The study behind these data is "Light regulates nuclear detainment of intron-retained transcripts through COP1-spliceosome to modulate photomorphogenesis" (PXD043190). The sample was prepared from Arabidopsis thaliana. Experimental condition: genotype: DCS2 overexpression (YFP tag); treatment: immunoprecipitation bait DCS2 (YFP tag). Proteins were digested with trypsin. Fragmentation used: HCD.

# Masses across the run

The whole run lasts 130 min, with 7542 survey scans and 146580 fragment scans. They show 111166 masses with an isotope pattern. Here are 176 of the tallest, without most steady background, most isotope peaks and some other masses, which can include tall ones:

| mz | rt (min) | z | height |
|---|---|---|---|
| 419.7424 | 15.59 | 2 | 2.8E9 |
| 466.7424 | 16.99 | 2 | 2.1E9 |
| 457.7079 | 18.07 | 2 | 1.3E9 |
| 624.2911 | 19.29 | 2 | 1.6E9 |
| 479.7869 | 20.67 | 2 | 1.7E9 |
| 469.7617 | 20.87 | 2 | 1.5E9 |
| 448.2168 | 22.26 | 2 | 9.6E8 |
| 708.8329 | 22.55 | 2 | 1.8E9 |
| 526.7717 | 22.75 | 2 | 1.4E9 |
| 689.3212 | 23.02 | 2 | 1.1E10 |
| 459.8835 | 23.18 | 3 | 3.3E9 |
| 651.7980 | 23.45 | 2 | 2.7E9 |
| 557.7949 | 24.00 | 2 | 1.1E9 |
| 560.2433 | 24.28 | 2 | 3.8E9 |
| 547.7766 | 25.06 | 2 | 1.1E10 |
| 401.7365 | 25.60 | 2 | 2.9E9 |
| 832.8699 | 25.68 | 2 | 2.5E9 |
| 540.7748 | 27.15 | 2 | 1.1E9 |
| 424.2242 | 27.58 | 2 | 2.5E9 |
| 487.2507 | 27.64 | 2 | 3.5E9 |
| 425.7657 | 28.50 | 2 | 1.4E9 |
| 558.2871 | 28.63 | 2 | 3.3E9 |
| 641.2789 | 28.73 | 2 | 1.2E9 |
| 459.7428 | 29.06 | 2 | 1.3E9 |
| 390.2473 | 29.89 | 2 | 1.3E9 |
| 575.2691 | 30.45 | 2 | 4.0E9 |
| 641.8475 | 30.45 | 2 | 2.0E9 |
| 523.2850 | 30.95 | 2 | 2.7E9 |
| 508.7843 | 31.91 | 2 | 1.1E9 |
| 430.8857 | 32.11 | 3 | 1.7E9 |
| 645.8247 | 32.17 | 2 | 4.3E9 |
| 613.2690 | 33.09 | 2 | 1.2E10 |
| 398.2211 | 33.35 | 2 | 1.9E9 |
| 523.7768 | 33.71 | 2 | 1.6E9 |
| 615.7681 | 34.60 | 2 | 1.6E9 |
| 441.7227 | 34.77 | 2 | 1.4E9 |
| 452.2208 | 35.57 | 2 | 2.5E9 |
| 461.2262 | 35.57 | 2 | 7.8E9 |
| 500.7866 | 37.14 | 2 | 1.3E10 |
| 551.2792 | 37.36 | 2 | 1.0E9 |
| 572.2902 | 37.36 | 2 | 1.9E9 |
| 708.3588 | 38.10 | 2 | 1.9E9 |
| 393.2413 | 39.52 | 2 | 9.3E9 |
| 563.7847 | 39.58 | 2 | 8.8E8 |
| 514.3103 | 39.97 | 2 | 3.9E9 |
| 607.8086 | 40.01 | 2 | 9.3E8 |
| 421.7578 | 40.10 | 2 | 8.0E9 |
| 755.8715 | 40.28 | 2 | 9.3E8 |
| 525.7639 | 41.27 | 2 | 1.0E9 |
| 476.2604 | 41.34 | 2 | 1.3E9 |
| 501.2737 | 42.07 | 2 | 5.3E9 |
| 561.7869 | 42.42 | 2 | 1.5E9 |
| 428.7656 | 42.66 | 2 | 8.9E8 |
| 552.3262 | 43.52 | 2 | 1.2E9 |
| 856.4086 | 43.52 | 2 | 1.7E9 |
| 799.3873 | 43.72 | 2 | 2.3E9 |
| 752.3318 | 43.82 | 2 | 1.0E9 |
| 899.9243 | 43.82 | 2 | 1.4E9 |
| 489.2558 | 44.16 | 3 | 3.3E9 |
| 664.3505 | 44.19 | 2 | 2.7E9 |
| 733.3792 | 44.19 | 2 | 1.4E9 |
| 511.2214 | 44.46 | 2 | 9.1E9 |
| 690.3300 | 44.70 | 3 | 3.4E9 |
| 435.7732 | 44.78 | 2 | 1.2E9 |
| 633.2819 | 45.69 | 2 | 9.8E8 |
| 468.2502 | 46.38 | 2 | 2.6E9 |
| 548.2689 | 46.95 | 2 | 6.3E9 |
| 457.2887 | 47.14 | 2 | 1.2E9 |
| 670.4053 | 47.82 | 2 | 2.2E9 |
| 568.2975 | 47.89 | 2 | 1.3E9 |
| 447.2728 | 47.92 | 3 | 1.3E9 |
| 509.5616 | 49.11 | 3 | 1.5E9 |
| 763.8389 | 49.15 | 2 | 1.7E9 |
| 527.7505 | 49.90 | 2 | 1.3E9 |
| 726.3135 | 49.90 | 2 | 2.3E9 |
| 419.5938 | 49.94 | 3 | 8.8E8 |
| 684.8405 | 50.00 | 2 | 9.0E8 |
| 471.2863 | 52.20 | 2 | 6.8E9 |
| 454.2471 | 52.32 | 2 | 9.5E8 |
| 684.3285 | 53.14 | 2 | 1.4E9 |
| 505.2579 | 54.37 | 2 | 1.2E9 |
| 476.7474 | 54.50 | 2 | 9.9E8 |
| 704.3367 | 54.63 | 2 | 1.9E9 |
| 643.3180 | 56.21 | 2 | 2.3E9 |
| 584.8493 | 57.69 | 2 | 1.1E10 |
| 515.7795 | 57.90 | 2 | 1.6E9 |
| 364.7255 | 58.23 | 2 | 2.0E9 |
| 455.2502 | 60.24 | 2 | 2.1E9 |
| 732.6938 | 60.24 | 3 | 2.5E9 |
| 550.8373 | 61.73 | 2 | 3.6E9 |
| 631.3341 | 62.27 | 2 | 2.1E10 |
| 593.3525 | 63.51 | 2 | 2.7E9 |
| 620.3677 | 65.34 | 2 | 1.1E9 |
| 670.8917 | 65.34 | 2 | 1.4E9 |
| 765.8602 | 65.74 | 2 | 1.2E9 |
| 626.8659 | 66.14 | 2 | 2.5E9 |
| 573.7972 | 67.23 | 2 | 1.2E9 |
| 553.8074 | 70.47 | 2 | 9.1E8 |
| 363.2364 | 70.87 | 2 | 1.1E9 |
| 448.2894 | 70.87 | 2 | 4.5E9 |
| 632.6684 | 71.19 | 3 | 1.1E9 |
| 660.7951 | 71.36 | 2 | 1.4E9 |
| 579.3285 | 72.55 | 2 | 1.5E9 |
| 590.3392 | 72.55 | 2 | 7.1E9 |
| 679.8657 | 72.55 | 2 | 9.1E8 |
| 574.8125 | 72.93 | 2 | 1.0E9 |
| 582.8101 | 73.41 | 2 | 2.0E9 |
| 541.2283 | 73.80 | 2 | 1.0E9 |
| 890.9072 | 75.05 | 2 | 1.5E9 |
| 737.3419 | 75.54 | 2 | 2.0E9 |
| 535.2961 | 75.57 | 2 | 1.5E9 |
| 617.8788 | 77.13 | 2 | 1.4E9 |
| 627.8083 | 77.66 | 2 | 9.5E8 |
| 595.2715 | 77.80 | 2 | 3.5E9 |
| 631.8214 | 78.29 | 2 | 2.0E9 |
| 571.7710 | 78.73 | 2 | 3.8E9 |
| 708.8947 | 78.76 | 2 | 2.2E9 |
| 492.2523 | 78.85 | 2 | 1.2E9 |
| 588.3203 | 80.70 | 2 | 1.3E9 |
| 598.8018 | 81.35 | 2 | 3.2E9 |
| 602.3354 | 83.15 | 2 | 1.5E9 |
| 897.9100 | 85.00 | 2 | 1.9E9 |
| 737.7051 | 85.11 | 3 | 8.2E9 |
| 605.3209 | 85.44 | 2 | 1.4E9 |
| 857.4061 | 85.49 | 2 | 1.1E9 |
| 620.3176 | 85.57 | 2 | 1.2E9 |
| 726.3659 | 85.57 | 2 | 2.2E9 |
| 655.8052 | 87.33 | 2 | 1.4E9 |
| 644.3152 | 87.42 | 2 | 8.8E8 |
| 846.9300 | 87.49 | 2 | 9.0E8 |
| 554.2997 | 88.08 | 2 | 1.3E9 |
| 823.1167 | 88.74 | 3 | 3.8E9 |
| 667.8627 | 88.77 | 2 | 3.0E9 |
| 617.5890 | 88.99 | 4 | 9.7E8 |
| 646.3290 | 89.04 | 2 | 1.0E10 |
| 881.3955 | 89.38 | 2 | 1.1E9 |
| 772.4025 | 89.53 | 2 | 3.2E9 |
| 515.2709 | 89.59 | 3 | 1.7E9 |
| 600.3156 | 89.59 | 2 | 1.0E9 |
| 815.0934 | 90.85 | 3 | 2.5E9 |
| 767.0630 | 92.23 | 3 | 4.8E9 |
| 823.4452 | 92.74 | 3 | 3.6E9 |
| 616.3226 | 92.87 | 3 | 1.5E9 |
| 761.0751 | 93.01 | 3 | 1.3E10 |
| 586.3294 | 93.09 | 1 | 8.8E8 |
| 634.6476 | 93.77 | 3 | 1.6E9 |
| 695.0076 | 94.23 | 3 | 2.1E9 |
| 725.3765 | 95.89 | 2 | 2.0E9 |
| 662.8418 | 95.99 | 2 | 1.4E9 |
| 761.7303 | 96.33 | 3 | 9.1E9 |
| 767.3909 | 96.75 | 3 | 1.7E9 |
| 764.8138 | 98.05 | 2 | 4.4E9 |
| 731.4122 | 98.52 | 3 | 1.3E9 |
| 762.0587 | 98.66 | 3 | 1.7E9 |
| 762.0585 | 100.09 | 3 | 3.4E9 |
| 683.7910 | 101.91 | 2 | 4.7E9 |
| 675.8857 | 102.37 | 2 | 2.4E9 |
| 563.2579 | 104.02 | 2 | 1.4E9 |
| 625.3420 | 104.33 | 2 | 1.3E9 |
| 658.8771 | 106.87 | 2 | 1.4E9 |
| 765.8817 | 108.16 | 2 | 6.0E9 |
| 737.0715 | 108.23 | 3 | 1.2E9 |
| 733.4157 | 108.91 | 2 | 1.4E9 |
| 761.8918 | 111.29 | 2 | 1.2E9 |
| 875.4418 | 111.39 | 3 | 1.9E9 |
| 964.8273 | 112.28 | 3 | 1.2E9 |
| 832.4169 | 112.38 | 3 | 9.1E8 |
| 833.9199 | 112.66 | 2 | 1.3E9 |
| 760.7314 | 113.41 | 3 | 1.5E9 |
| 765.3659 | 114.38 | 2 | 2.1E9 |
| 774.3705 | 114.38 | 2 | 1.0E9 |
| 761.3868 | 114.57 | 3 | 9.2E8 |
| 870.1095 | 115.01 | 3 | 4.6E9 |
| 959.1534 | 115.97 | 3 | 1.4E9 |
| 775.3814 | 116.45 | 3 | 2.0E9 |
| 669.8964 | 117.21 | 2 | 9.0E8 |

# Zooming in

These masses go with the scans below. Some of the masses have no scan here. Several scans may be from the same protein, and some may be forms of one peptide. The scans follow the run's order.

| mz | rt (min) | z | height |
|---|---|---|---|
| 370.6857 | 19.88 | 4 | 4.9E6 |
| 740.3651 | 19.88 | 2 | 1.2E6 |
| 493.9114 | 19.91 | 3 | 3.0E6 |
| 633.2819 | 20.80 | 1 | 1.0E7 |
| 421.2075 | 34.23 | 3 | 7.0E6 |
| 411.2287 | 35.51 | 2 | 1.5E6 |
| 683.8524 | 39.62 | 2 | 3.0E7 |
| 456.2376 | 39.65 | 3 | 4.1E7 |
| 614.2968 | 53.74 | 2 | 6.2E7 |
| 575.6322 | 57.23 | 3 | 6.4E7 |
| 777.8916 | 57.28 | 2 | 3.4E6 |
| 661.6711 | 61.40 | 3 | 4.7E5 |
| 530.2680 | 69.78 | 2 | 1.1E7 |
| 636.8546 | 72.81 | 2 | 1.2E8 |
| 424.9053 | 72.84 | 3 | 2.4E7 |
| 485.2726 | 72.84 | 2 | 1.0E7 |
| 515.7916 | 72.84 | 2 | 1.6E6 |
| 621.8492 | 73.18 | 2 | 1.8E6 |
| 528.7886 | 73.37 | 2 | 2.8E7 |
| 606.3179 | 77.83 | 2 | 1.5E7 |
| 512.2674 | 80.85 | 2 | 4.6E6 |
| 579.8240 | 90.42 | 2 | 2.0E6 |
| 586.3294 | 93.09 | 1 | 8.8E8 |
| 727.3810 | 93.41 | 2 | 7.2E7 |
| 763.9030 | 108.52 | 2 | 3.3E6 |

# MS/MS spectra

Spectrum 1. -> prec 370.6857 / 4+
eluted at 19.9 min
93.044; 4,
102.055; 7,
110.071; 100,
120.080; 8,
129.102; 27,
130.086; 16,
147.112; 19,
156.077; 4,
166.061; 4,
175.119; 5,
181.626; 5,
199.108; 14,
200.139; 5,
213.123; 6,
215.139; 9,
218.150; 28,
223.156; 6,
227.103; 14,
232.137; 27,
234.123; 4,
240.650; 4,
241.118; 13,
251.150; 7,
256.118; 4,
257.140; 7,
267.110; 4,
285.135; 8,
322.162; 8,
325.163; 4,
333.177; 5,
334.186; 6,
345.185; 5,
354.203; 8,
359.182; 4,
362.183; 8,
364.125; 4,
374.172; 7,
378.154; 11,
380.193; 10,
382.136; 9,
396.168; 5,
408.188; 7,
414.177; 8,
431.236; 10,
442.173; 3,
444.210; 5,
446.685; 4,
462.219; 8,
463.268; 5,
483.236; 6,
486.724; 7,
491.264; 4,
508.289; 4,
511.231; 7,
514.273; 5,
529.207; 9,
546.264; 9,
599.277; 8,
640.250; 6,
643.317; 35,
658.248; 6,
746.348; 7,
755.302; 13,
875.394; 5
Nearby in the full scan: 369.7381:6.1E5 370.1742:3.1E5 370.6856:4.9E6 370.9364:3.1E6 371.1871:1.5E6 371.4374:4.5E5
First choice: KELHPEFHEDAK
How sure: 0.99
Next best: none close
From: Large ribosomal subunit protein bL31c (RPL31, Q9FWS4)
Matched peaks:
| m/z | ion |
|---|---|
| 102.055 | imm(E) |
| 110.071 | imm(H) |
| 120.080 | imm(F) |
| 129.102 | y1-H2O |
| 130.086 | y1-NH3 |
| 147.112 | y1 |
| 200.139 | y2-H2O |
| 218.150 | y2 |
| 241.118 | b2-NH3 |
| 333.177 | y3 |
| 354.203 | b3-NH3 |
| 359.182 | b6-NH3^2+ |
| 362.183 | int(ELH-H2O) |
| 364.125 | int(HED-H2O) |
| 374.172 | int(PEF) |
| 380.193 | int(ELH) |
| 382.136 | int(HED) |
| 396.168 | int(EFH-H2O) |
| 414.177 | int(EFH) |
| 444.210 | y4-H2O |
| 462.219 | y4 |
| 486.724 | y8^2+ |
| 491.264 | b4-NH3 |
| 508.289 | b4 |
| 511.231 | int(HPEF) |
| 529.207 | int(FHED) |
| 599.277 | y5 |
| 746.348 | y6 |
| 755.302 | int(PEFHED) |
| 875.394 | y7 |

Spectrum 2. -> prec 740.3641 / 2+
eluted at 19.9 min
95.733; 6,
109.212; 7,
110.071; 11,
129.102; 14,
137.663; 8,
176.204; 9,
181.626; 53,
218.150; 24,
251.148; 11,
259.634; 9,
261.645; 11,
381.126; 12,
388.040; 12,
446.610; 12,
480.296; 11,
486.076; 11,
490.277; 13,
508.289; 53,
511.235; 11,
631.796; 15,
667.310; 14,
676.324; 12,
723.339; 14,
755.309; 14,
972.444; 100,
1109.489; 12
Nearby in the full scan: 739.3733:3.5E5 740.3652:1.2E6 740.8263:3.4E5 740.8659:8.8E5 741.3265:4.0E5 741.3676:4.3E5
First choice: KELHPEFHEDAK
How sure: 0.90
Next best: none close
From: Large ribosomal subunit protein bL31c (RPL31, Q9FWS4)
Matched peaks:
| m/z | ion |
|---|---|
| 110.071 | imm(H) |
| 129.102 | y1-H2O |
| 218.150 | y2 |
| 480.296 | a4 |
| 490.277 | b4-H2O |
| 508.289 | b4 |
| 631.796 | b10^2+ |
| 667.310 | b11^2+ |
| 676.324 | y11^2+ |
| 972.444 | y8 |
| 1109.489 | y9 |

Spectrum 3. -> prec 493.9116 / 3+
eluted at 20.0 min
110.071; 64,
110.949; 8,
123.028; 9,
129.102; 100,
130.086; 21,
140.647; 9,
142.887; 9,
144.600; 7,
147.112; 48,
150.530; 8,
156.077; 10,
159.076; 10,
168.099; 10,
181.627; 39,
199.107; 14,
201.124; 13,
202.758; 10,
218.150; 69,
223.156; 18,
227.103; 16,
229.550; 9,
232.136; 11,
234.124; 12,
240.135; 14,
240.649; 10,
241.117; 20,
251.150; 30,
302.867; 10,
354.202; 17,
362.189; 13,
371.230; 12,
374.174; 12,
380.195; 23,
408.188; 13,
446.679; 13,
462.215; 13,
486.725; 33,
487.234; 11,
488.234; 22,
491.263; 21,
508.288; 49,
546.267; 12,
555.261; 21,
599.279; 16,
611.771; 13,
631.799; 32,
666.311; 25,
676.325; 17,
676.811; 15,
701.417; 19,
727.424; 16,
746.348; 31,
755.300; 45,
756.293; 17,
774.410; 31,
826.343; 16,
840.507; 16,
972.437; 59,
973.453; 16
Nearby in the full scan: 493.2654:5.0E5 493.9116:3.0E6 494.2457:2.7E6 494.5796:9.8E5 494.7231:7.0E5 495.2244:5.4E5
The same neutral mass as scan 2, at another charge and at about the same time. Shared peaks include scan 2's b4, b10^2+, y2, y8 and y11^2+.
First choice: KELHPEFHEDAK
How sure: 0.99
Next best: none close
From: Large ribosomal subunit protein bL31c (RPL31, Q9FWS4)
Matched peaks:
| m/z | ion |
|---|---|
| 110.071 | imm(H) |
| 129.102 | y1-H2O |
| 130.086 | y1-NH3 |
| 147.112 | y1 |
| 199.107 | int(PE-CO) |
| 201.124 | y2-NH3 |
| 218.150 | y2 |
| 223.156 | int(LH-CO) |
| 227.103 | int(PE) |
| 240.135 | b2-H2O |
| 241.117 | b2-NH3 |
| 251.150 | int(LH) |
| 354.202 | b3-NH3 |
| 371.230 | b3 |
| 374.174 | int(PEF) |
| 380.195 | int(ELH) |
| 462.215 | y4 |
| 486.725 | y8^2+ |
| 488.234 | precursor-NH3^3+ |
| 491.263 | b4-NH3 |
| 508.288 | b4 |
| 555.261 | y9^2+ |
| 599.279 | y5 |
| 631.799 | b10^2+ |
| 676.325 | y11^2+ |
| 746.348 | y6 |
| 755.300 | int(PEFHED) |
| 972.437 | y8 |

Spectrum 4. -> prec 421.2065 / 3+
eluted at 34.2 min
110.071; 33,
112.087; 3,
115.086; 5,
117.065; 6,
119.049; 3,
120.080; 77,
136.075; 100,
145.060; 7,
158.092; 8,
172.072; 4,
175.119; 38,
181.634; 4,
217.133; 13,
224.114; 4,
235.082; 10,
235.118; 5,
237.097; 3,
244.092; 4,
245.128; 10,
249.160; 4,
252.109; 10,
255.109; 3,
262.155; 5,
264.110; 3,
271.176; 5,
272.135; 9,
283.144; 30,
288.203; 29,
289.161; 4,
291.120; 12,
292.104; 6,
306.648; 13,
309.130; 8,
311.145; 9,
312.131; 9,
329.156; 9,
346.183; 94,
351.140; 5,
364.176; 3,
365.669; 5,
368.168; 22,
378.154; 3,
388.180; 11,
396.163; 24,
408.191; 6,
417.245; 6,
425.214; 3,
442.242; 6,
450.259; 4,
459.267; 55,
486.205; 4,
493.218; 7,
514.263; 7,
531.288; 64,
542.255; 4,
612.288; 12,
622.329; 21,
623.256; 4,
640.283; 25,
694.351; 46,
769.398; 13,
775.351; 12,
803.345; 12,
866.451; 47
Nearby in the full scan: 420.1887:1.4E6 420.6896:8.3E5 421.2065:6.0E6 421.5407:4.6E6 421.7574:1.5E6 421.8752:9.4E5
First choice: SGNHPFYLGNR
How sure: 0.99
Next best: none close
From: Large ribosomal subunit protein bL31c (RPL31, Q9FWS4)
Matched peaks:
| m/z | ion |
|---|---|
| 110.071 | imm(H) |
| 112.087 | imm(R-NH3) |
| 117.065 | a2 |
| 120.080 | imm(F) |
| 136.075 | imm(Y) |
| 145.060 | b2 |
| 158.092 | y1-NH3 |
| 172.072 | int(GN) |
| 175.119 | y1 |
| 217.133 | int(PF-CO) |
| 224.114 | int(NH-CO) |
| 235.118 | int(HP) |
| 245.128 | int(PF) |
| 252.109 | int(NH) |
| 272.135 | y2-NH3 |
| 289.161 | y2 |
| 309.130 | int(GNH) |
| 312.131 | b6-NH3^2+ |
| 329.156 | y3-NH3 |
| 346.183 | y3 |
| 368.168 | a4 |
| 378.154 | b4-H2O |
| 396.163 | b4 |
| 408.191 | int(PFY) |
| 425.214 | y7-NH3^2+ |
| 442.242 | y4-NH3 |
| 459.267 | y4 |
| 493.218 | b5 |
| 612.288 | a6 |
| 622.329 | y5 |
| 623.256 | b6-NH3 |
| 640.283 | b6 |
| 769.398 | y6 |
| 775.351 | a7 |
| 803.345 | b7 |
| 866.451 | y7 |

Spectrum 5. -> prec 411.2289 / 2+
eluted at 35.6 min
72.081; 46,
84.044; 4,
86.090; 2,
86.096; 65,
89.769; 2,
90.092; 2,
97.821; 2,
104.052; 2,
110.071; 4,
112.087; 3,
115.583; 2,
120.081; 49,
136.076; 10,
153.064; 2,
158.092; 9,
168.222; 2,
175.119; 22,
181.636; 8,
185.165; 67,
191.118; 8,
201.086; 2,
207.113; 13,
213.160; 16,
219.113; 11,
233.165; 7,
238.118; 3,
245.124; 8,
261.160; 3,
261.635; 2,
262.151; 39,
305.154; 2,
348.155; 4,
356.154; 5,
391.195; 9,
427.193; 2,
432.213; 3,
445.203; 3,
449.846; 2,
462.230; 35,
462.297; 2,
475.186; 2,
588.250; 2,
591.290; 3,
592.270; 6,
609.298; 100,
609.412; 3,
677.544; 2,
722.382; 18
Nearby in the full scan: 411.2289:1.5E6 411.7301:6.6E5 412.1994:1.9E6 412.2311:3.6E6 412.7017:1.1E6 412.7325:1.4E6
First choice: VLFAESR
How sure: 0.99
Next best: none close
From: Uncharacterized protein (C24_LOCUS16211, A0A5S9XMB3)
Matched peaks:
| m/z | ion |
|---|---|
| 72.081 | imm(V) |
| 84.044 | imm(E-H2O) |
| 86.096 | imm(L/I) |
| 112.087 | imm(R-NH3) |
| 120.081 | imm(F) |
| 158.092 | y1-NH3 |
| 175.119 | y1 |
| 185.165 | a2 |
| 191.118 | int(FA-CO) |
| 201.086 | int(AE) |
| 213.160 | b2 |
| 219.113 | int(FA) |
| 233.165 | int(LF-CO) |
| 245.124 | y2-NH3 |
| 261.160 | int(LF) |
| 262.151 | y2 |
| 305.154 | y5^2+ |
| 348.155 | int(FAE) |
| 391.195 | y3 |
| 445.203 | y4-NH3 |
| 462.230 | y4 |
| 591.290 | y5-H2O |
| 592.270 | y5-NH3 |
| 609.298 | y5 |
| 722.382 | y6 |

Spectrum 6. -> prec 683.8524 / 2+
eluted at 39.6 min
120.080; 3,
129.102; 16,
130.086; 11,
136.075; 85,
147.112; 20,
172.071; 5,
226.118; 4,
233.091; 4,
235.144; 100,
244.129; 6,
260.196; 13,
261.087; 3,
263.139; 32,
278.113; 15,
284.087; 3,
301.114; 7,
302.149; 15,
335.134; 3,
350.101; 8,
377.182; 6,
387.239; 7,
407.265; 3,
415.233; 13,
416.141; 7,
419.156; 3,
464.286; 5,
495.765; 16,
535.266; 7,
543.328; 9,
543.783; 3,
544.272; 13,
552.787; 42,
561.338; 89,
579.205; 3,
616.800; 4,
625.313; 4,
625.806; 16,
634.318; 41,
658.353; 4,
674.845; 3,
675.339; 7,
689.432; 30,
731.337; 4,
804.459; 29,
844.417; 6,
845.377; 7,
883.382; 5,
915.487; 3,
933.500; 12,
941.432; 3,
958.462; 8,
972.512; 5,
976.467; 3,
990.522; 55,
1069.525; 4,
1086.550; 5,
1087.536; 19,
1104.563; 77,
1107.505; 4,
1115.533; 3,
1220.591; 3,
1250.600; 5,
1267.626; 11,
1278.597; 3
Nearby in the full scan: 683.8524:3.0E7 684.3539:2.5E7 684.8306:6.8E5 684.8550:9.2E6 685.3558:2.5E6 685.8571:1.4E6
First choice: VYNGEDKPGFLK
How sure: 0.99
Next best: none close
From: Rhodanese-like domain-containing protein 4, chloroplastic (STR4, Q9M158)
Matched peaks:
| m/z | ion |
|---|---|
| 120.080 | imm(F) |
| 129.102 | y1-H2O |
| 130.086 | y1-NH3 |
| 136.075 | imm(Y) |
| 147.112 | y1 |
| 172.071 | int(NG) |
| 235.144 | a2 |
| 244.129 | int(DK) |
| 260.196 | y2 |
| 263.139 | b2 |
| 278.113 | int(YN) |
| 301.114 | int(NGE) |
| 302.149 | int(PGF) |
| 335.134 | int(YNG) |
| 377.182 | b3 |
| 407.265 | y3 |
| 415.233 | int(PGFL) |
| 416.141 | int(NGED) |
| 464.286 | y4 |
| 495.765 | y9^2+ |
| 543.783 | y10-H2O^2+ |
| 544.272 | y10-NH3^2+ |
| 552.787 | y10^2+ |
| 561.338 | y5 |
| 625.313 | y11-H2O^2+ |
| 625.806 | y11-NH3^2+ |
| 634.318 | y11^2+ |
| 674.845 | precursor-H2O^2+ |
| 675.339 | precursor-NH3^2+ |
| 689.432 | y6 |
| 804.459 | y7 |
| 915.487 | y8-H2O |
| 933.500 | y8 |
| 972.512 | y9-H2O |
| 990.522 | y9 |
| 1086.550 | y10-H2O |
| 1087.536 | y10-NH3 |
| 1104.563 | y10 |
| 1107.505 | b10 |
| 1220.591 | b11 |
| 1250.600 | y11-NH3 |
| 1267.626 | y11 |

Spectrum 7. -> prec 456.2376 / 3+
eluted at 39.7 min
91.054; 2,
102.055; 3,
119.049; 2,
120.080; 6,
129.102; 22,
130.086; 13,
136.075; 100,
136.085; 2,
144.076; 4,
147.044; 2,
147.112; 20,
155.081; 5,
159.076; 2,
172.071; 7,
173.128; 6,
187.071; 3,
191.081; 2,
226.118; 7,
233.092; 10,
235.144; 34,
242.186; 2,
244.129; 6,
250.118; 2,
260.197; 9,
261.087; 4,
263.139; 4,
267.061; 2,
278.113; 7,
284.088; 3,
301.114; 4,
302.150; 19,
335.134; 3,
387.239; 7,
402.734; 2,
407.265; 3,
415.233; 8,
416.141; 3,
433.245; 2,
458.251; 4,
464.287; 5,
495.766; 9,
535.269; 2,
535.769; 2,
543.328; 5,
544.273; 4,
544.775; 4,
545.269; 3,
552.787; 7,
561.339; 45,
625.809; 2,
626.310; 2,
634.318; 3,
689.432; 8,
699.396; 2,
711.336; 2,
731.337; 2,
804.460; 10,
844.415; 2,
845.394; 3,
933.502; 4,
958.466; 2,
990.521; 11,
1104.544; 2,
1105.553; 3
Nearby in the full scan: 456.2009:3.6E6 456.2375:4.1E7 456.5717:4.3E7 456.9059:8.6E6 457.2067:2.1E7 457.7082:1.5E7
Same neutral mass as scan 6, in a different charge state and at about the same time. Recurring here: scan 6's y5, y6, y7, y8, y9, y9^2+, y10^2+ and y11^2+.
First choice: VYNGEDKPGFLK
How sure: 0.99
Next best: none close
From: Rhodanese-like domain-containing protein 4, chloroplastic (STR4, Q9M158)
Matched peaks:
| m/z | ion |
|---|---|
| 102.055 | imm(E) |
| 120.080 | imm(F) |
| 129.102 | y1-H2O |
| 130.086 | y1-NH3 |
| 136.075 | imm(Y) |
| 144.076 | int(NG-CO) |
| 147.112 | y1 |
| 155.081 | int(PG) |
| 159.076 | int(GE-CO) |
| 172.071 | int(NG) |
| 187.071 | int(GE) |
| 235.144 | a2 |
| 242.186 | y2-H2O |
| 244.129 | int(DK) |
| 250.118 | int(YN-CO) |
| 260.197 | y2 |
| 263.139 | b2 |
| 278.113 | int(YN) |
| 301.114 | int(NGE) |
| 302.150 | int(PGF) |
| 335.134 | int(YNG) |
| 402.734 | y7^2+ |
| 407.265 | y3 |
| 415.233 | int(PGFL) |
| 416.141 | int(NGED) |
| 458.251 | y8-H2O^2+ |
| 464.287 | y4 |
| 495.766 | y9^2+ |
| 544.273 | y10-NH3^2+ |
| 544.775 | y10-NH3^2+ 13C |
| 552.787 | y10^2+ |
| 561.339 | y5 |
| 625.809 | y11-NH3^2+ |
| 626.310 | y11-NH3^2+ 13C |
| 634.318 | y11^2+ |
| 689.432 | y6 |
| 804.460 | y7 |
| 933.502 | y8 |
| 990.521 | y9 |

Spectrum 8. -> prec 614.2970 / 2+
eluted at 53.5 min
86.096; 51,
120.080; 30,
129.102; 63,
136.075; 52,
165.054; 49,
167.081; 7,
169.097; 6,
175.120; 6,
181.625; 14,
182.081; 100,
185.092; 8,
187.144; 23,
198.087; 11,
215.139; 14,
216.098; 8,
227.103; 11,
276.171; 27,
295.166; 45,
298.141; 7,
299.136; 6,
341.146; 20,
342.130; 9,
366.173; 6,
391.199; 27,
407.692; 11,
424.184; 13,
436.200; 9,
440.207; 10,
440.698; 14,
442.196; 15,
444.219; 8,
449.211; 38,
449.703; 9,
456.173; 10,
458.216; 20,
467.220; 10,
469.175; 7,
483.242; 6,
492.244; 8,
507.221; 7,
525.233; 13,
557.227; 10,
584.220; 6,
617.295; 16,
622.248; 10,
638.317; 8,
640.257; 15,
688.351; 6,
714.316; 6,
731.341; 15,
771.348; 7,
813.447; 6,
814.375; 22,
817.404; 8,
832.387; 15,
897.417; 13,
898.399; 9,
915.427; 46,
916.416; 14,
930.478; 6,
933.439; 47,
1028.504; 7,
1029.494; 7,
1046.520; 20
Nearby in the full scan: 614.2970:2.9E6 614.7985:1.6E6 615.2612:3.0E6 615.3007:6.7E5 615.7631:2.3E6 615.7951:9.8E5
First choice: FKDPENTTLY
How sure: 0.98
Next best: none close
From: Rhodanese-like domain-containing protein 4, chloroplastic (STR4, Q9M158)
Matched peaks:
| m/z | ion |
|---|---|
| 86.096 | imm(L/I) |
| 120.080 | imm(F) |
| 136.075 | imm(Y) |
| 182.081 | y1 |
| 187.144 | int(TL-CO) |
| 198.087 | int(NT-H2O) |
| 215.139 | int(TL) |
| 216.098 | int(NT) |
| 227.103 | int(PE) |
| 276.171 | b2 |
| 295.166 | y2 |
| 341.146 | int(PEN) |
| 342.130 | int(DPE) |
| 366.173 | b6^2+ |
| 391.199 | b3 |
| 407.692 | b7-H2O^2+ |
| 442.196 | int(PENT) |
| 456.173 | int(DPEN) |
| 458.216 | b8-H2O^2+ |
| 467.220 | b8^2+ |
| 617.295 | b5 |
| 714.316 | b6-NH3 |
| 731.341 | b6 |
| 814.375 | b7-H2O |
| 832.387 | b7 |
| 915.427 | b8-H2O |
| 916.416 | b8-NH3 |
| 933.439 | b8 |
| 1028.504 | b9-H2O |
| 1029.494 | b9-NH3 |
| 1046.520 | b9 |

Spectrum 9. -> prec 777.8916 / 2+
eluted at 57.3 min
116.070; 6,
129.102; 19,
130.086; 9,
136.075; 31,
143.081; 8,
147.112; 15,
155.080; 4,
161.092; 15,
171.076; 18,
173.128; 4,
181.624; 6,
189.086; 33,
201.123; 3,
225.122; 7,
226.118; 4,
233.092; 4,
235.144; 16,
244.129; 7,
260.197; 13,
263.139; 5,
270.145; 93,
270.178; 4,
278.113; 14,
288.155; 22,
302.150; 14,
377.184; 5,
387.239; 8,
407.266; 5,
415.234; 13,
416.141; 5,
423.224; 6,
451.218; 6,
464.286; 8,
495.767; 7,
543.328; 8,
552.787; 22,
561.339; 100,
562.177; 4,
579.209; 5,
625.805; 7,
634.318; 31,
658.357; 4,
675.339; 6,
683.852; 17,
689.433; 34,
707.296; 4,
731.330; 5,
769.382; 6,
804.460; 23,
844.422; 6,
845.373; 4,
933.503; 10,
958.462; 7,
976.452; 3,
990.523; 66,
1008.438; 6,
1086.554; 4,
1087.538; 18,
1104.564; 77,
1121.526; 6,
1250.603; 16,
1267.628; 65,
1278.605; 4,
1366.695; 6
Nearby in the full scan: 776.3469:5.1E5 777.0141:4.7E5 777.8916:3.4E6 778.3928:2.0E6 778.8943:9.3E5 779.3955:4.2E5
Compared with scan 7, this peptide measures about 188.08 Da heavier. The peaks in common include scan 7's y5, y6, y7, y8, y9, y9^2+, y10^2+ and y11^2+. Moved by the same mass: scan 7's b2 to 451.218 (b4 here).
First choice: STVYNGEDKPGFLK
How sure: 0.99
Next best: none close
From: Rhodanese-like domain-containing protein 4, chloroplastic (STR4, Q9M158)
Matched peaks:
| m/z | ion |
|---|---|
| 129.102 | y1-H2O |
| 130.086 | y1-NH3 |
| 136.075 | imm(Y) |
| 147.112 | y1 |
| 155.080 | int(PG) |
| 161.092 | a2 |
| 171.076 | b2-H2O |
| 173.128 | int(TV-CO) |
| 189.086 | b2 |
| 201.123 | int(TV) |
| 235.144 | int(VY-CO) |
| 244.129 | int(DK) |
| 260.197 | y2 |
| 263.139 | int(VY) |
| 270.145 | b3-H2O |
| 278.113 | int(YN) |
| 288.155 | b3 |
| 302.150 | int(PGF) |
| 377.184 | int(VYN) |
| 407.266 | y3 |
| 415.234 | int(PGFL) |
| 416.141 | int(NGED) |
| 423.224 | a4 |
| 451.218 | b4 |
| 464.286 | y4 |
| 495.767 | y9^2+ |
| 552.787 | y10^2+ |
| 561.339 | y5 |
| 625.805 | y11-NH3^2+ |
| 634.318 | y11^2+ |
| 675.339 | y12-NH3^2+ |
| 683.852 | y12^2+ |
| 689.433 | y6 |
| 769.382 | precursor-NH3^2+ |
| 804.460 | y7 |
| 933.503 | y8 |
| 990.523 | y9 |
| 1086.554 | y10-H2O |
| 1087.538 | y10-NH3 |
| 1104.564 | y10 |
| 1250.603 | y11-NH3 |
| 1267.628 | y11 |
| 1366.695 | y12 |

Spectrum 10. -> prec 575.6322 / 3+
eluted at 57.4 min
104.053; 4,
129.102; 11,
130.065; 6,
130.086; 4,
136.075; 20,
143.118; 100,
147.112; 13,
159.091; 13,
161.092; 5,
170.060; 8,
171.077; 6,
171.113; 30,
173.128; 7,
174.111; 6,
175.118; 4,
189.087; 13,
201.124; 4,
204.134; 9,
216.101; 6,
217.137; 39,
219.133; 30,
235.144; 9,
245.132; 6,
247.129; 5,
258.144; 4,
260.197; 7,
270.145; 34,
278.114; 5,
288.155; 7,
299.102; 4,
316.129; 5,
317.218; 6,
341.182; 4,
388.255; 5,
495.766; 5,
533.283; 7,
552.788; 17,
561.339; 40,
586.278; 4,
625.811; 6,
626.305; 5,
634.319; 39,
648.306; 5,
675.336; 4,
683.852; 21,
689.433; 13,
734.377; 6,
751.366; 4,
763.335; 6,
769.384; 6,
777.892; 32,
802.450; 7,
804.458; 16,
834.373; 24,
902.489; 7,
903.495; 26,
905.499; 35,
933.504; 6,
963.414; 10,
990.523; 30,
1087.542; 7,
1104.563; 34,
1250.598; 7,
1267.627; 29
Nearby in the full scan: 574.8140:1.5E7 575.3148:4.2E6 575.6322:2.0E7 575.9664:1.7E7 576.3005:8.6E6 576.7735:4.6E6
Relative to scan 9, the neutral mass is about 170.11 Da heavier. Recurring here: that scan's y8, y9, y9^2+, y10, y10^2+, y11, y11^2+ and y12^2+.
First choice: AVSTVYNGEDKPGFLK
How sure: 0.99
Next best: none close
From: Rhodanese-like domain-containing protein 4, chloroplastic (STR4, Q9M158)
Matched peaks:
| m/z | ion |
|---|---|
| 129.102 | y1-H2O |
| 130.086 | y1-NH3 |
| 136.075 | imm(Y) |
| 143.118 | a2 |
| 147.112 | y1 |
| 161.092 | int(ST-CO) |
| 171.077 | int(ST-H2O) |
| 171.113 | b2 |
| 173.128 | int(TV-CO) |
| 189.087 | int(ST) |
| 201.124 | int(TV) |
| 204.134 | y3^2+ |
| 258.144 | b3 |
| 260.197 | y2 |
| 270.145 | int(VST-H2O) |
| 278.114 | int(YN) |
| 288.155 | int(VST) |
| 341.182 | b4-H2O |
| 495.766 | y9^2+ |
| 552.788 | y10^2+ |
| 561.339 | y5 |
| 625.811 | y11-NH3^2+ |
| 634.319 | y11^2+ |
| 675.336 | y12-NH3^2+ |
| 683.852 | y12^2+ |
| 689.433 | y6 |
| 734.377 | y13^2+ |
| 769.384 | y14-NH3^2+ |
| 777.892 | y14^2+ |
| 804.458 | y7 |
| 933.504 | y8 |
| 990.523 | y9 |
| 1087.542 | y10-NH3 |
| 1104.563 | y10 |
| 1250.598 | y11-NH3 |
| 1267.627 | y11 |

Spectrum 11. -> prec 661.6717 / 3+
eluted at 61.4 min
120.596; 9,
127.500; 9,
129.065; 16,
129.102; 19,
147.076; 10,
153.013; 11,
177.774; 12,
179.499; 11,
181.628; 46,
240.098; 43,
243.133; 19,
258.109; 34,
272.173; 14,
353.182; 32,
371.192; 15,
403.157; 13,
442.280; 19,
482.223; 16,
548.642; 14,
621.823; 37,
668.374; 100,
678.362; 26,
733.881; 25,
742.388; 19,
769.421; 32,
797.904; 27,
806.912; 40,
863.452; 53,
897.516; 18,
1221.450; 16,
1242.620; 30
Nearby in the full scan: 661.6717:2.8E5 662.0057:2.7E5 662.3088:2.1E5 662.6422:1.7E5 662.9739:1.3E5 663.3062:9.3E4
First choice: EQLEQLSEEKTPEGLPR
How sure: 0.99
Next best: none close
From: mannose-1-phosphate guanylyltransferase (AXX17_At3g50210, A0A178V7C0)
Matched peaks:
| m/z | ion |
|---|---|
| 240.098 | b2-H2O |
| 243.133 | int(LE) |
| 258.109 | b2 |
| 272.173 | y2 |
| 353.182 | b3-H2O |
| 371.192 | b3 |
| 442.280 | y4 |
| 482.223 | b4-H2O |
| 621.823 | y11^2+ |
| 668.374 | y6 |
| 678.362 | y12^2+ |
| 733.881 | y13-NH3^2+ |
| 742.388 | y13^2+ |
| 769.421 | y7 |
| 797.904 | y14-H2O^2+ |
| 806.912 | y14^2+ |
| 863.452 | y15^2+ |
| 897.516 | y8 |
| 1242.620 | y11 |

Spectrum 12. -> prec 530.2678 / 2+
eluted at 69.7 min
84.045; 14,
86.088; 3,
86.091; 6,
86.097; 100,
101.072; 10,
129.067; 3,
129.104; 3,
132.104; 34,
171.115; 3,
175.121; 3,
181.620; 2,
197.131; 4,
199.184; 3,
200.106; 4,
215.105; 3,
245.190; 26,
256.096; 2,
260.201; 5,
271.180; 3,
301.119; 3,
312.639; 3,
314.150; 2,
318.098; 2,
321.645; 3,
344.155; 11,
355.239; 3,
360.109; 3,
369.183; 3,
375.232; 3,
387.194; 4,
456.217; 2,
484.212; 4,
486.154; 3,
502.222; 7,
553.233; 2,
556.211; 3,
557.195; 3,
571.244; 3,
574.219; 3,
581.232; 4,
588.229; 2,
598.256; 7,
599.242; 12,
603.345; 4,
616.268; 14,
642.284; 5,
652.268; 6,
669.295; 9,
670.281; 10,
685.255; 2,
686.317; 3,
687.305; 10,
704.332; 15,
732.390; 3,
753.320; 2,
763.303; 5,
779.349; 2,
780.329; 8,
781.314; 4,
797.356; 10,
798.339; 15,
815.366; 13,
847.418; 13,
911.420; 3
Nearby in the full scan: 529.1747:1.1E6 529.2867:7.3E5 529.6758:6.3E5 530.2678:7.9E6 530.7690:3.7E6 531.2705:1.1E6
First choice: LGTDDNAQLL
How sure: 0.99
Next best: none close
From: Rhodanese-like domain-containing protein 4, chloroplastic (STR4, Q9M158)
Matched peaks:
| m/z | ion |
|---|---|
| 84.045 | imm(Q-NH3) |
| 86.097 | imm(L/I) |
| 101.072 | imm(Q) |
| 132.104 | y1 |
| 171.115 | b2 |
| 200.106 | int(AQ) |
| 245.190 | y2 |
| 301.119 | int(DNA) |
| 314.150 | int(NAQ) |
| 355.239 | y3-H2O |
| 369.183 | b4-H2O |
| 387.194 | b4 |
| 484.212 | b5-H2O |
| 502.222 | b5 |
| 598.256 | b6-H2O |
| 599.242 | b6-NH3 |
| 616.268 | b6 |
| 669.295 | b7-H2O |
| 670.281 | b7-NH3 |
| 687.305 | b7 |
| 797.356 | b8-H2O |
| 798.339 | b8-NH3 |
| 815.366 | b8 |
| 911.420 | b9-NH3 |

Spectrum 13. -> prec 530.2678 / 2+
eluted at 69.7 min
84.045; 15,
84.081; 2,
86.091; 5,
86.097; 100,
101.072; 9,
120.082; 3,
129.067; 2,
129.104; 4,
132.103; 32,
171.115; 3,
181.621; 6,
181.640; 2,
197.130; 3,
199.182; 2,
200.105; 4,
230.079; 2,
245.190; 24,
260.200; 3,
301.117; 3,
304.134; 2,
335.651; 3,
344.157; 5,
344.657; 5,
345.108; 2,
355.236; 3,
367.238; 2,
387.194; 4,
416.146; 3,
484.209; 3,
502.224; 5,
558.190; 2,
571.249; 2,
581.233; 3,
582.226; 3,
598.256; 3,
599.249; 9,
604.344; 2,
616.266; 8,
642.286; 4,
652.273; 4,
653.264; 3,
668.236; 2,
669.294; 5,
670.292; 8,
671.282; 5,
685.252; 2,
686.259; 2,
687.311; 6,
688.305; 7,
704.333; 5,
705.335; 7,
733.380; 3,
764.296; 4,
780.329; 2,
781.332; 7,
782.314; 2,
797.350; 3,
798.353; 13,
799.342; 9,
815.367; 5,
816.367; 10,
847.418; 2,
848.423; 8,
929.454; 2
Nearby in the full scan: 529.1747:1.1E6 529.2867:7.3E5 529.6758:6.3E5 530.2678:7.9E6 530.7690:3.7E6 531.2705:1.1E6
The same precursor as scan 12 and at about the same time. Shared peaks include scan 12's b2, b4, b5, b6, b7, b8, y1 and y2.
First choice: LGTDDNAQLL
How sure: 0.99
Next best: none close
From: Rhodanese-like domain-containing protein 4, chloroplastic (STR4, Q9M158)
Matched peaks:
| m/z | ion |
|---|---|
| 84.045 | imm(Q-NH3) |
| 86.097 | imm(L/I) |
| 101.072 | imm(Q) |
| 132.103 | y1 |
| 171.115 | b2 |
| 200.105 | int(AQ) |
| 230.079 | int(DN) |
| 245.190 | y2 |
| 301.117 | int(DNA) |
| 345.108 | int(DDN) |
| 355.236 | y3-H2O |
| 387.194 | b4 |
| 416.146 | int(DDNA) |
| 484.209 | b5-H2O |
| 502.224 | b5 |
| 598.256 | b6-H2O |
| 616.266 | b6 |
| 669.294 | b7-H2O |
| 687.311 | b7 |
| 797.350 | b8-H2O |
| 815.367 | b8 |

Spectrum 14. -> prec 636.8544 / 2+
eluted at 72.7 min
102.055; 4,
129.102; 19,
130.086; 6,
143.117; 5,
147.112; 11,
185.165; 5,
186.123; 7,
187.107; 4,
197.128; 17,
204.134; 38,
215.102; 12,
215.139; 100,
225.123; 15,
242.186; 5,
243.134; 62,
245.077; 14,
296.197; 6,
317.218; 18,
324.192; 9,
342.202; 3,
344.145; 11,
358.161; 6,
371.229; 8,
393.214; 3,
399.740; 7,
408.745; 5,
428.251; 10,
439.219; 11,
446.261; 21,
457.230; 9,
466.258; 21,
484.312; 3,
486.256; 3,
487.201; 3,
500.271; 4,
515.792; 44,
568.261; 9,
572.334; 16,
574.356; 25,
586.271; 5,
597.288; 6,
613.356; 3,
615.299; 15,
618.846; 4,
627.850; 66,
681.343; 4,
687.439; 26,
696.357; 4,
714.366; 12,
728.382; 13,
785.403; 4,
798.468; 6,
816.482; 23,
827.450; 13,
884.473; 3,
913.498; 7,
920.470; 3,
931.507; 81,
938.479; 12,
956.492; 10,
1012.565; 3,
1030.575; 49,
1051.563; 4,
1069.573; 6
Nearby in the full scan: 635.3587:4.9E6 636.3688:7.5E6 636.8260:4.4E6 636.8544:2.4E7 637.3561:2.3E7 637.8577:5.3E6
First choice: ELVDELKEIGK
How sure: 0.99
Next best: none close
From: Rhodanese-like domain-containing protein 4, chloroplastic (STR4, Q9M158)
Matched peaks:
| m/z | ion |
|---|---|
| 102.055 | a1 |
| 129.102 | y1-H2O |
| 130.086 | y1-NH3 |
| 147.112 | y1 |
| 186.123 | y2-H2O |
| 187.107 | y2-NH3 |
| 204.134 | y2 |
| 215.102 | int(VD) |
| 215.139 | a2 |
| 225.123 | b2-H2O |
| 242.186 | int(LK) |
| 243.134 | b2 |
| 245.077 | int(DE) |
| 317.218 | y3 |
| 324.192 | b3-H2O |
| 342.202 | b3 |
| 344.145 | int(VDE) |
| 358.161 | int(DEL) |
| 371.229 | int(ELK) |
| 399.740 | y7-H2O^2+ |
| 408.745 | y7^2+ |
| 428.251 | y4-H2O |
| 439.219 | b4-H2O |
| 446.261 | y4 |
| 457.230 | b4 |
| 466.258 | y8^2+ |
| 484.312 | int(LKEI) |
| 486.256 | int(DELK) |
| 500.271 | int(ELKE) |
| 515.792 | y9^2+ |
| 568.261 | b5-H2O |
| 572.334 | y10^2+ |
| 574.356 | y5 |
| 586.271 | b5 |
| 627.850 | precursor-H2O^2+ |
| 681.343 | b6-H2O |
| 687.439 | y6 |
| 798.468 | y7-H2O |
| 816.482 | y7 |
| 827.450 | b7 |
| 913.498 | y8-H2O |
| 931.507 | y8 |
| 938.479 | b8-H2O |
| 956.492 | b8 |
| 1012.565 | y9-H2O |
| 1030.575 | y9 |
| 1051.563 | b9-H2O |
| 1069.573 | b9 |

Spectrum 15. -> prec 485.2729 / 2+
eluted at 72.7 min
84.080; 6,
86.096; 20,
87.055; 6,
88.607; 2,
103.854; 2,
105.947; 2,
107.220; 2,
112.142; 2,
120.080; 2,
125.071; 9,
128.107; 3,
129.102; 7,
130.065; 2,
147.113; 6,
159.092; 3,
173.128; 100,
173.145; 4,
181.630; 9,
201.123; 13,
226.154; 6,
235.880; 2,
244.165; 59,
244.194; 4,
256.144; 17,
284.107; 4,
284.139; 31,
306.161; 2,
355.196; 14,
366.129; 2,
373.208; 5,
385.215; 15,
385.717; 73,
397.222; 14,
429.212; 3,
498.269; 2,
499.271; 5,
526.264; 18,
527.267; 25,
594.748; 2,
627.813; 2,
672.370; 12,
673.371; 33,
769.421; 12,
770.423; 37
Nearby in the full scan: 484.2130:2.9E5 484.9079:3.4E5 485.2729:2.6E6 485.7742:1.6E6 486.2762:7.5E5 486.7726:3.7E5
First choice: SLPWIEPK
How sure: 0.98
Next best: none close
From: Rhodanese-like domain-containing protein 4, chloroplastic (STR4, Q9M158)
Matched peaks:
| m/z | ion |
|---|---|
| 84.080 | imm(K-NH3) |
| 86.096 | imm(L/I) |
| 129.102 | y1-H2O |
| 147.113 | y1 |
| 159.092 | imm(W) |
| 173.128 | a2 |
| 201.123 | b2 |
| 226.154 | y2-H2O |
| 244.165 | y2 |
| 256.144 | int(PW-CO) |
| 284.139 | int(PW) |
| 355.196 | y3-H2O |
| 373.208 | y3 |
| 385.215 | y6^2+ |
| 397.222 | int(LPW) |
| 429.212 | int(WIE) |
| 526.264 | int(PWIE) |
| 672.370 | y5 |
| 769.421 | y6 |

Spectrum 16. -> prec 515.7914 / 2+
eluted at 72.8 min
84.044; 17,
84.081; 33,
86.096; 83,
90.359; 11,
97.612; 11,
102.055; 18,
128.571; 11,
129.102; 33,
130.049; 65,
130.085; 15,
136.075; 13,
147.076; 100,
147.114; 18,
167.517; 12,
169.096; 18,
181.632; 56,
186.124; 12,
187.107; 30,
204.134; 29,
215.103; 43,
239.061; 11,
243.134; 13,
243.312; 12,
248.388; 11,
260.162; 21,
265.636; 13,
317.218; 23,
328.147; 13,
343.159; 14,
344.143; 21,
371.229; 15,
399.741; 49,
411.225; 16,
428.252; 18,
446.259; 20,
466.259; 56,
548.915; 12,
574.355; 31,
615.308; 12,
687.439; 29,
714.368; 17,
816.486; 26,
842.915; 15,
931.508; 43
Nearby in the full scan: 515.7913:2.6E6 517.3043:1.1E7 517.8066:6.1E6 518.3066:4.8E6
Compared with scan 14, the neutral mass is about 242.13 Da lighter. The peaks in common include scan 14's y2, y3, y4, y5, y6, y7, y8 and y8^2+. Moved by the same mass: scan 14's b4 to 215.103 (b2 here), b5 to 344.143 (b3 here), b8 to 714.368 (b6 here).
First choice: VDELKEIGK
How sure: 0.99
Next best: none close
From: Rhodanese-like domain-containing protein 4, chloroplastic (STR4, Q9M158)
Matched peaks:
| m/z | ion |
|---|---|
| 84.044 | imm(E-H2O) |
| 84.081 | imm(K-NH3) |
| 86.096 | imm(L/I) |
| 102.055 | imm(E) |
| 129.102 | y1-H2O |
| 130.085 | y1-NH3 |
| 147.114 | y1 |
| 186.124 | y2-H2O |
| 187.107 | a2 |
| 204.134 | y2 |
| 215.103 | b2 |
| 243.134 | int(EL) |
| 317.218 | y3 |
| 344.143 | b3 |
| 371.229 | int(ELK) |
| 399.741 | y7-H2O^2+ |
| 428.252 | y4-H2O |
| 446.259 | y4 |
| 466.259 | y8^2+ |
| 574.355 | y5 |
| 687.439 | y6 |
| 714.368 | b6 |
| 816.486 | y7 |
| 931.508 | y8 |

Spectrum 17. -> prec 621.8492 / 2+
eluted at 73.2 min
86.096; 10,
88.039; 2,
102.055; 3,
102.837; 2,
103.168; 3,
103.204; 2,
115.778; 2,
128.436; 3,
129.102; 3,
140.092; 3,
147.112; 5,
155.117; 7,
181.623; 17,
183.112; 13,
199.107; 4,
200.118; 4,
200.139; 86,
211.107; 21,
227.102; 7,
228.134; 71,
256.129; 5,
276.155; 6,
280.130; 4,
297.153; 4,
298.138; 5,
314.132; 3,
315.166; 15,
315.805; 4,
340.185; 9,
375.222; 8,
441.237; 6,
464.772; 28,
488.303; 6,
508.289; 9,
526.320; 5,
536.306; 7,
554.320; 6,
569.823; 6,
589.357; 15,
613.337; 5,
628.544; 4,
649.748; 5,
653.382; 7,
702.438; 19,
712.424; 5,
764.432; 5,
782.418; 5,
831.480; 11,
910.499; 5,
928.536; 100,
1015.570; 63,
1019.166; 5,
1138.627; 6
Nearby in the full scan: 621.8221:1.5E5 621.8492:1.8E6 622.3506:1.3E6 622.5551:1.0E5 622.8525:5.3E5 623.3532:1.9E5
First choice: NLSPELTLVEK
How sure: 0.99
Next best: none close
From: CBS domain-containing protein CBSCBSPB3 (CBSCBSPB3, Q9LF97) (or a close relative)
Matched peaks:
| m/z | ion |
|---|---|
| 86.096 | imm(L/I) |
| 102.055 | imm(E) |
| 129.102 | y1-H2O |
| 147.112 | y1 |
| 199.107 | int(PE-CO) |
| 200.139 | a2 |
| 211.107 | b2-NH3 |
| 227.102 | int(PE) |
| 228.134 | b2 |
| 276.155 | y2 |
| 297.153 | b3-H2O |
| 298.138 | b3-NH3 |
| 314.132 | int(SPE) |
| 315.166 | b3 |
| 340.185 | int(PEL) |
| 375.222 | y3 |
| 441.237 | int(PELT) |
| 464.772 | y8^2+ |
| 488.303 | y4 |
| 508.289 | y9^2+ |
| 554.320 | int(PELTL) |
| 589.357 | y5 |
| 613.337 | precursor-NH3^2+ |
| 653.382 | int(PELTLV) |
| 702.438 | y6 |
| 831.480 | y7 |
| 928.536 | y8 |
| 1015.570 | y9 |

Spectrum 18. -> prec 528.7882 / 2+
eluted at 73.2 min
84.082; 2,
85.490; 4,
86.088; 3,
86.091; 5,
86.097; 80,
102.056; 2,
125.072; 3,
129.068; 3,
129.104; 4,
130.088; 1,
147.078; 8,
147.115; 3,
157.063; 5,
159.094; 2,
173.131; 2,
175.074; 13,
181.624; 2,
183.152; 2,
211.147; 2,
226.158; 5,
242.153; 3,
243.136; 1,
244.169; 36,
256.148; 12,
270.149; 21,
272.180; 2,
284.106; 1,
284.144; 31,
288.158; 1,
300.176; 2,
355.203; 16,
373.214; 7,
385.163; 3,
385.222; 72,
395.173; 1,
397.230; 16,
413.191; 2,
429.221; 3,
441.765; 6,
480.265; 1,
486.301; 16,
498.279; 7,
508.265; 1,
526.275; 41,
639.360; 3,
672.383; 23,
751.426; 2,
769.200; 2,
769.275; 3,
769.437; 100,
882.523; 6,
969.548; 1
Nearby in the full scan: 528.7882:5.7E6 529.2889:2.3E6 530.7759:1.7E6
Relative to scan 15, the neutral mass is about 87.03 Da heavier. Shared peaks include that scan's y1, y2, y3, y5, y6 and y6^2+. Shifted by that mass: scan 15's b2 to 288.158 (b3 here).
First choice: SSLPWIEPK
How sure: 0.99
Next best: none close
From: Rhodanese-like domain-containing protein 4, chloroplastic (STR4, Q9M158)
Matched peaks:
| m/z | ion |
|---|---|
| 84.082 | imm(K-NH3) |
| 86.097 | imm(L/I) |
| 102.056 | imm(E) |
| 129.104 | y1-H2O |
| 130.088 | y1-NH3 |
| 147.078 | a2 |
| 147.115 | y1 |
| 157.063 | b2-H2O |
| 159.094 | imm(W) |
| 175.074 | b2 |
| 183.152 | int(LP-CO) |
| 211.147 | int(LP) |
| 226.158 | y2-H2O |
| 243.136 | int(IE) |
| 244.169 | y2 |
| 256.148 | int(PW-CO) |
| 270.149 | b3-H2O |
| 272.180 | int(WI-CO) |
| 284.144 | int(PW) |
| 288.158 | b3 |
| 300.176 | int(WI) |
| 355.203 | y3-H2O |
| 373.214 | y3 |
| 385.222 | y6^2+ |
| 397.230 | int(LPW) |
| 429.221 | int(WIE) |
| 441.765 | y7^2+ |
| 486.301 | y4 |
| 526.275 | int(PWIE) |
| 672.383 | y5 |
| 751.426 | y6-H2O |
| 769.437 | y6 |
| 882.523 | y7 |
| 969.548 | y8 |

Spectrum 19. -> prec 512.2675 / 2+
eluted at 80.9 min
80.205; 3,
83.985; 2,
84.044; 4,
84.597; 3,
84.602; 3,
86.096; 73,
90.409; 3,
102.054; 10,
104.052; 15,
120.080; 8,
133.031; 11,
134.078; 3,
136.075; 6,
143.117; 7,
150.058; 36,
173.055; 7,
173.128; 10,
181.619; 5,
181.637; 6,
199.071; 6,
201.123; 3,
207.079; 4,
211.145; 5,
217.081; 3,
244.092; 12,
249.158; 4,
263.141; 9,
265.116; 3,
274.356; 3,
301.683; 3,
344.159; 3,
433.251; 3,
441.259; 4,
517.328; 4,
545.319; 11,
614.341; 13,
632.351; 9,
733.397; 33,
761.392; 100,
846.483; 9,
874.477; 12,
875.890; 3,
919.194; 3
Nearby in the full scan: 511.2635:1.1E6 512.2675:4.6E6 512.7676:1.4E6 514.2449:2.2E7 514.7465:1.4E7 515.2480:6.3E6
First choice: RFAGLSEIM
How sure: 0.98
Next best: none close
From: Large ribosomal subunit protein bL31c (RPL31, Q9FWS4)
Matched peaks:
| m/z | ion |
|---|---|
| 84.044 | imm(E-H2O) |
| 86.096 | imm(L/I) |
| 102.054 | imm(E) |
| 104.052 | imm(M) |
| 120.080 | imm(F) |
| 150.058 | y1 |
| 173.128 | int(LS-CO) |
| 199.071 | int(SE-H2O) |
| 201.123 | int(LS) |
| 217.081 | int(SE) |
| 263.141 | y2 |
| 545.319 | b5 |
| 614.341 | b6-H2O |
| 632.351 | b6 |
| 733.397 | a7 |
| 761.392 | b7 |
| 846.483 | a8 |
| 874.477 | b8 |

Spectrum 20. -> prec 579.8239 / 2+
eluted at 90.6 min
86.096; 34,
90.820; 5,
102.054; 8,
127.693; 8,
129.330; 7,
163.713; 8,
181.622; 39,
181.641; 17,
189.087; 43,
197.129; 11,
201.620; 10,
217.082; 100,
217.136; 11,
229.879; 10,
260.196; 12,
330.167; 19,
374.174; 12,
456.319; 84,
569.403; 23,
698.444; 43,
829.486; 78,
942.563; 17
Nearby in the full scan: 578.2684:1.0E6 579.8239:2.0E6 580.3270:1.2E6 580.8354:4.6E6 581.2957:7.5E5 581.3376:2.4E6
First choice: SEIMEIPVLK
How sure: 0.99
Next best: none close
From: Large ribosomal subunit protein bL31c (RPL31, Q9FWS4)
Matched peaks:
| m/z | ion |
|---|---|
| 86.096 | imm(L/I) |
| 102.054 | imm(E) |
| 189.087 | a2 |
| 197.129 | int(PV) |
| 217.082 | b2 |
| 260.196 | y2 |
| 330.167 | b3 |
| 374.174 | int(EIM) |
| 456.319 | y4 |
| 569.403 | y5 |
| 698.444 | y6 |
| 829.486 | y7 |
| 942.563 | y8 |

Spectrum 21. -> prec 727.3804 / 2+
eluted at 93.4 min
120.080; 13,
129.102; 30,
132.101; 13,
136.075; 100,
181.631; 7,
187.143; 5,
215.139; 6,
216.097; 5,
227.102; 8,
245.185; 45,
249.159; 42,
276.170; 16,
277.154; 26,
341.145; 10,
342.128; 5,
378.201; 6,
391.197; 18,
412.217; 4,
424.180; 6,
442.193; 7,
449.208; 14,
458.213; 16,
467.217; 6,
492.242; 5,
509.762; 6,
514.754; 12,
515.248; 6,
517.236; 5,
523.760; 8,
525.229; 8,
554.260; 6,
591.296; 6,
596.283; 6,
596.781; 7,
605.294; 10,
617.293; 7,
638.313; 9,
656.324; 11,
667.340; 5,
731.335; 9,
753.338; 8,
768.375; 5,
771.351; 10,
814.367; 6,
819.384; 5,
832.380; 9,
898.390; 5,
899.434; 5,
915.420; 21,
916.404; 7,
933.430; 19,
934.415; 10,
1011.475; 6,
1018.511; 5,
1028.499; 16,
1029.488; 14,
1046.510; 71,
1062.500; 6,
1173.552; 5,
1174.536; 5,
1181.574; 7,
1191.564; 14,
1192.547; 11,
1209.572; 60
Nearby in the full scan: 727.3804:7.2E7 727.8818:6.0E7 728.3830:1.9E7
Compared with scan 8, the neutral mass is about 226.17 Da heavier. Shared peaks include scan 8's b2, b3, b5, b6, b7, b8, b8^2+ and b9.
First choice: FKDPENTTLYIL
How sure: 0.98
Next best: none close
From: Rhodanese-like domain-containing protein 4, chloroplastic (STR4, Q9M158)
Matched peaks:
| m/z | ion |
|---|---|
| 120.080 | imm(F) |
| 132.101 | y1 |
| 136.075 | imm(Y) |
| 187.143 | int(TL-CO) |
| 215.139 | int(TL) |
| 216.097 | int(NT) |
| 227.102 | int(PE) |
| 245.185 | y2 |
| 249.159 | int(LY-CO) |
| 276.170 | b2 |
| 277.154 | int(LY) |
| 341.145 | int(PEN) |
| 342.128 | int(DPE) |
| 378.201 | int(TLY) |
| 391.197 | b3 |
| 442.193 | int(PENT) |
| 458.213 | b8-H2O^2+ |
| 467.217 | b8^2+ |
| 514.754 | b9-H2O^2+ |
| 515.248 | b9-NH3^2+ |
| 523.760 | b9^2+ |
| 596.283 | b10-H2O^2+ |
| 596.781 | b10-NH3^2+ |
| 605.294 | b10^2+ |
| 617.293 | b5 |
| 656.324 | int(PENTTL) |
| 731.335 | b6 |
| 814.367 | b7-H2O |
| 832.380 | b7 |
| 915.420 | b8-H2O |
| 916.404 | b8-NH3 |
| 933.430 | b8 |
| 1018.511 | a9 |
| 1028.499 | b9-H2O |
| 1029.488 | b9-NH3 |
| 1046.510 | b9 |
| 1181.574 | a10 |
| 1191.564 | b10-H2O |
| 1192.547 | b10-NH3 |
| 1209.572 | b10 |

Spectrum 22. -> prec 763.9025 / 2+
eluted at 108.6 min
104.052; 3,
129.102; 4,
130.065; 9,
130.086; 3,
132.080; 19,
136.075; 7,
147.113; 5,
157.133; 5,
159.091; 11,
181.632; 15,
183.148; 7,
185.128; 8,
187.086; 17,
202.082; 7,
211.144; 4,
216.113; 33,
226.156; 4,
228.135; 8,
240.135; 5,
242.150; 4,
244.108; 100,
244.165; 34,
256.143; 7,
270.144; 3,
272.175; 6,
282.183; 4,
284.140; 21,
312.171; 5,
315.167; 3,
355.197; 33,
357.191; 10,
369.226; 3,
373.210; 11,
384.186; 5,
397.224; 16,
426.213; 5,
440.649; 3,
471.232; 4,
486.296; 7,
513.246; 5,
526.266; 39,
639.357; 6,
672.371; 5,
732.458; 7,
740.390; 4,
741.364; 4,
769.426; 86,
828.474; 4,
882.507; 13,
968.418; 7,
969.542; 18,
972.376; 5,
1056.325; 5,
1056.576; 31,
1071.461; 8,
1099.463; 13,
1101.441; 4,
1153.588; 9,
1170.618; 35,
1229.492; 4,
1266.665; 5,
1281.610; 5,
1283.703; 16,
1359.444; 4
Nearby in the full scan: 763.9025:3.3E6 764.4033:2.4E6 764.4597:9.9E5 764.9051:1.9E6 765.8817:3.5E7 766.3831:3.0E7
Against scan 18, this peptide measures about 470.23 Da heavier. The peaks in common include that scan's y1, y2, y3, y4, y5, y6, y7 and y8.
First choice: GWLNSSLPWIEPK
How sure: 0.99
Next best: none close
From: Rhodanese-like domain-containing protein 4, chloroplastic (STR4, Q9M158)
Matched peaks:
| m/z | ion |
|---|---|
| 129.102 | y1-H2O |
| 130.086 | y1-NH3 |
| 147.113 | y1 |
| 159.091 | imm(W) |
| 183.148 | int(LP-CO) |
| 202.082 | int(NS) |
| 211.144 | int(LP) |
| 216.113 | a2 |
| 226.156 | y2-H2O |
| 228.135 | int(LN) |
| 244.108 | b2 |
| 244.165 | y2 |
| 256.143 | int(PW-CO) |
| 284.140 | int(PW) |
| 315.167 | int(LNS) |
| 355.197 | y3-H2O |
| 357.191 | b3 |
| 373.210 | y3 |
| 397.224 | int(LPW) |
| 471.232 | b4 |
| 486.296 | y4 |
| 526.266 | int(PWIE) |
| 672.371 | y5 |
| 741.364 | b7-NH3 |
| 769.426 | y6 |
| 882.507 | y7 |
| 969.542 | y8 |
| 1056.576 | y9 |
| 1153.588 | y10-NH3 |
| 1170.618 | y10 |
| 1266.665 | y11-NH3 |
| 1283.703 | y11 |

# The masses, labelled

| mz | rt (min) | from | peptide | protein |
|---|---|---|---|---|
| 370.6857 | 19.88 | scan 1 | KELHPEFHEDAK | RPL31 |
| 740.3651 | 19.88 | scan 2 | KELHPEFHEDAK | RPL31 |
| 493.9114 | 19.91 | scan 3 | KELHPEFHEDAK | RPL31 |
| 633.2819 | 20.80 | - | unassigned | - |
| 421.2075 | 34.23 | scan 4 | SGNHPFYLGNR | RPL31 |
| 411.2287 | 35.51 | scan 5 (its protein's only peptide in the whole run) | VLFAESR | Uncharacterized protein (A0A5S9XMB3) (rests on one peptide) |
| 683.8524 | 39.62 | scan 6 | VYNGEDKPGFLK | STR4 |
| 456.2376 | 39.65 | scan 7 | VYNGEDKPGFLK | STR4 |
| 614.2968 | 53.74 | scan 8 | FKDPENTTLY | STR4 |
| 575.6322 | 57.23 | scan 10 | AVSTVYNGEDKPGFLK | STR4 |
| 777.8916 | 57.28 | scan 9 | STVYNGEDKPGFLK | STR4 |
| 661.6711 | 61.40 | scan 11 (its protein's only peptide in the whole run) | EQLEQLSEEKTPEGLPR | mannose-1-phosphate guanylyltransferase (A0A178V7C0) (rests on one peptide) |
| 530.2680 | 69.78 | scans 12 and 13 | LGTDDNAQLL | STR4 |
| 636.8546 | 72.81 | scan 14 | ELVDELKEIGK | STR4 |
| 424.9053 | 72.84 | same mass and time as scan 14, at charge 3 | ELVDELKEIGK | STR4 |
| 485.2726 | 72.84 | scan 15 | SLPWIEPK | STR4 |
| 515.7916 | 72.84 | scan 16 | VDELKEIGK | STR4 |
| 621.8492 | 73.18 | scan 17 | NLSPELTLVEK | CBSCBSPB3 (or a close relative) |
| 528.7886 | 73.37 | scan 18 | SSLPWIEPK | STR4 |
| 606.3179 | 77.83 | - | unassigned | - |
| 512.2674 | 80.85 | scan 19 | RFAGLSEIM | RPL31 |
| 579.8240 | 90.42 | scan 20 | SEIMEIPVLK | RPL31 |
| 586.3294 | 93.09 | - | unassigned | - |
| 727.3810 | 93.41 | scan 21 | FKDPENTTLYIL | STR4 |
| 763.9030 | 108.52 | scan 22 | GWLNSSLPWIEPK | STR4 |

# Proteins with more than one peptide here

- Scans 1, 2, 3, 4, 19 and 20: 4 peptides of Large ribosomal subunit protein bL31c (RPL31, Q9FWS4). These scans cover residues 51-62, 86-96 and 112-126 of its 144 residues.
- Scans 6, 7, 8, 9, 10, 12, 13, 14, 15, 16, 18, 21 and 22: 11 peptides of Rhodanese-like domain-containing protein 4, chloroplastic (STR4, Q9M158). These scans cover residues 142-151, 174-189, 195-206, 240-252 and 342-352 of its 466 residues.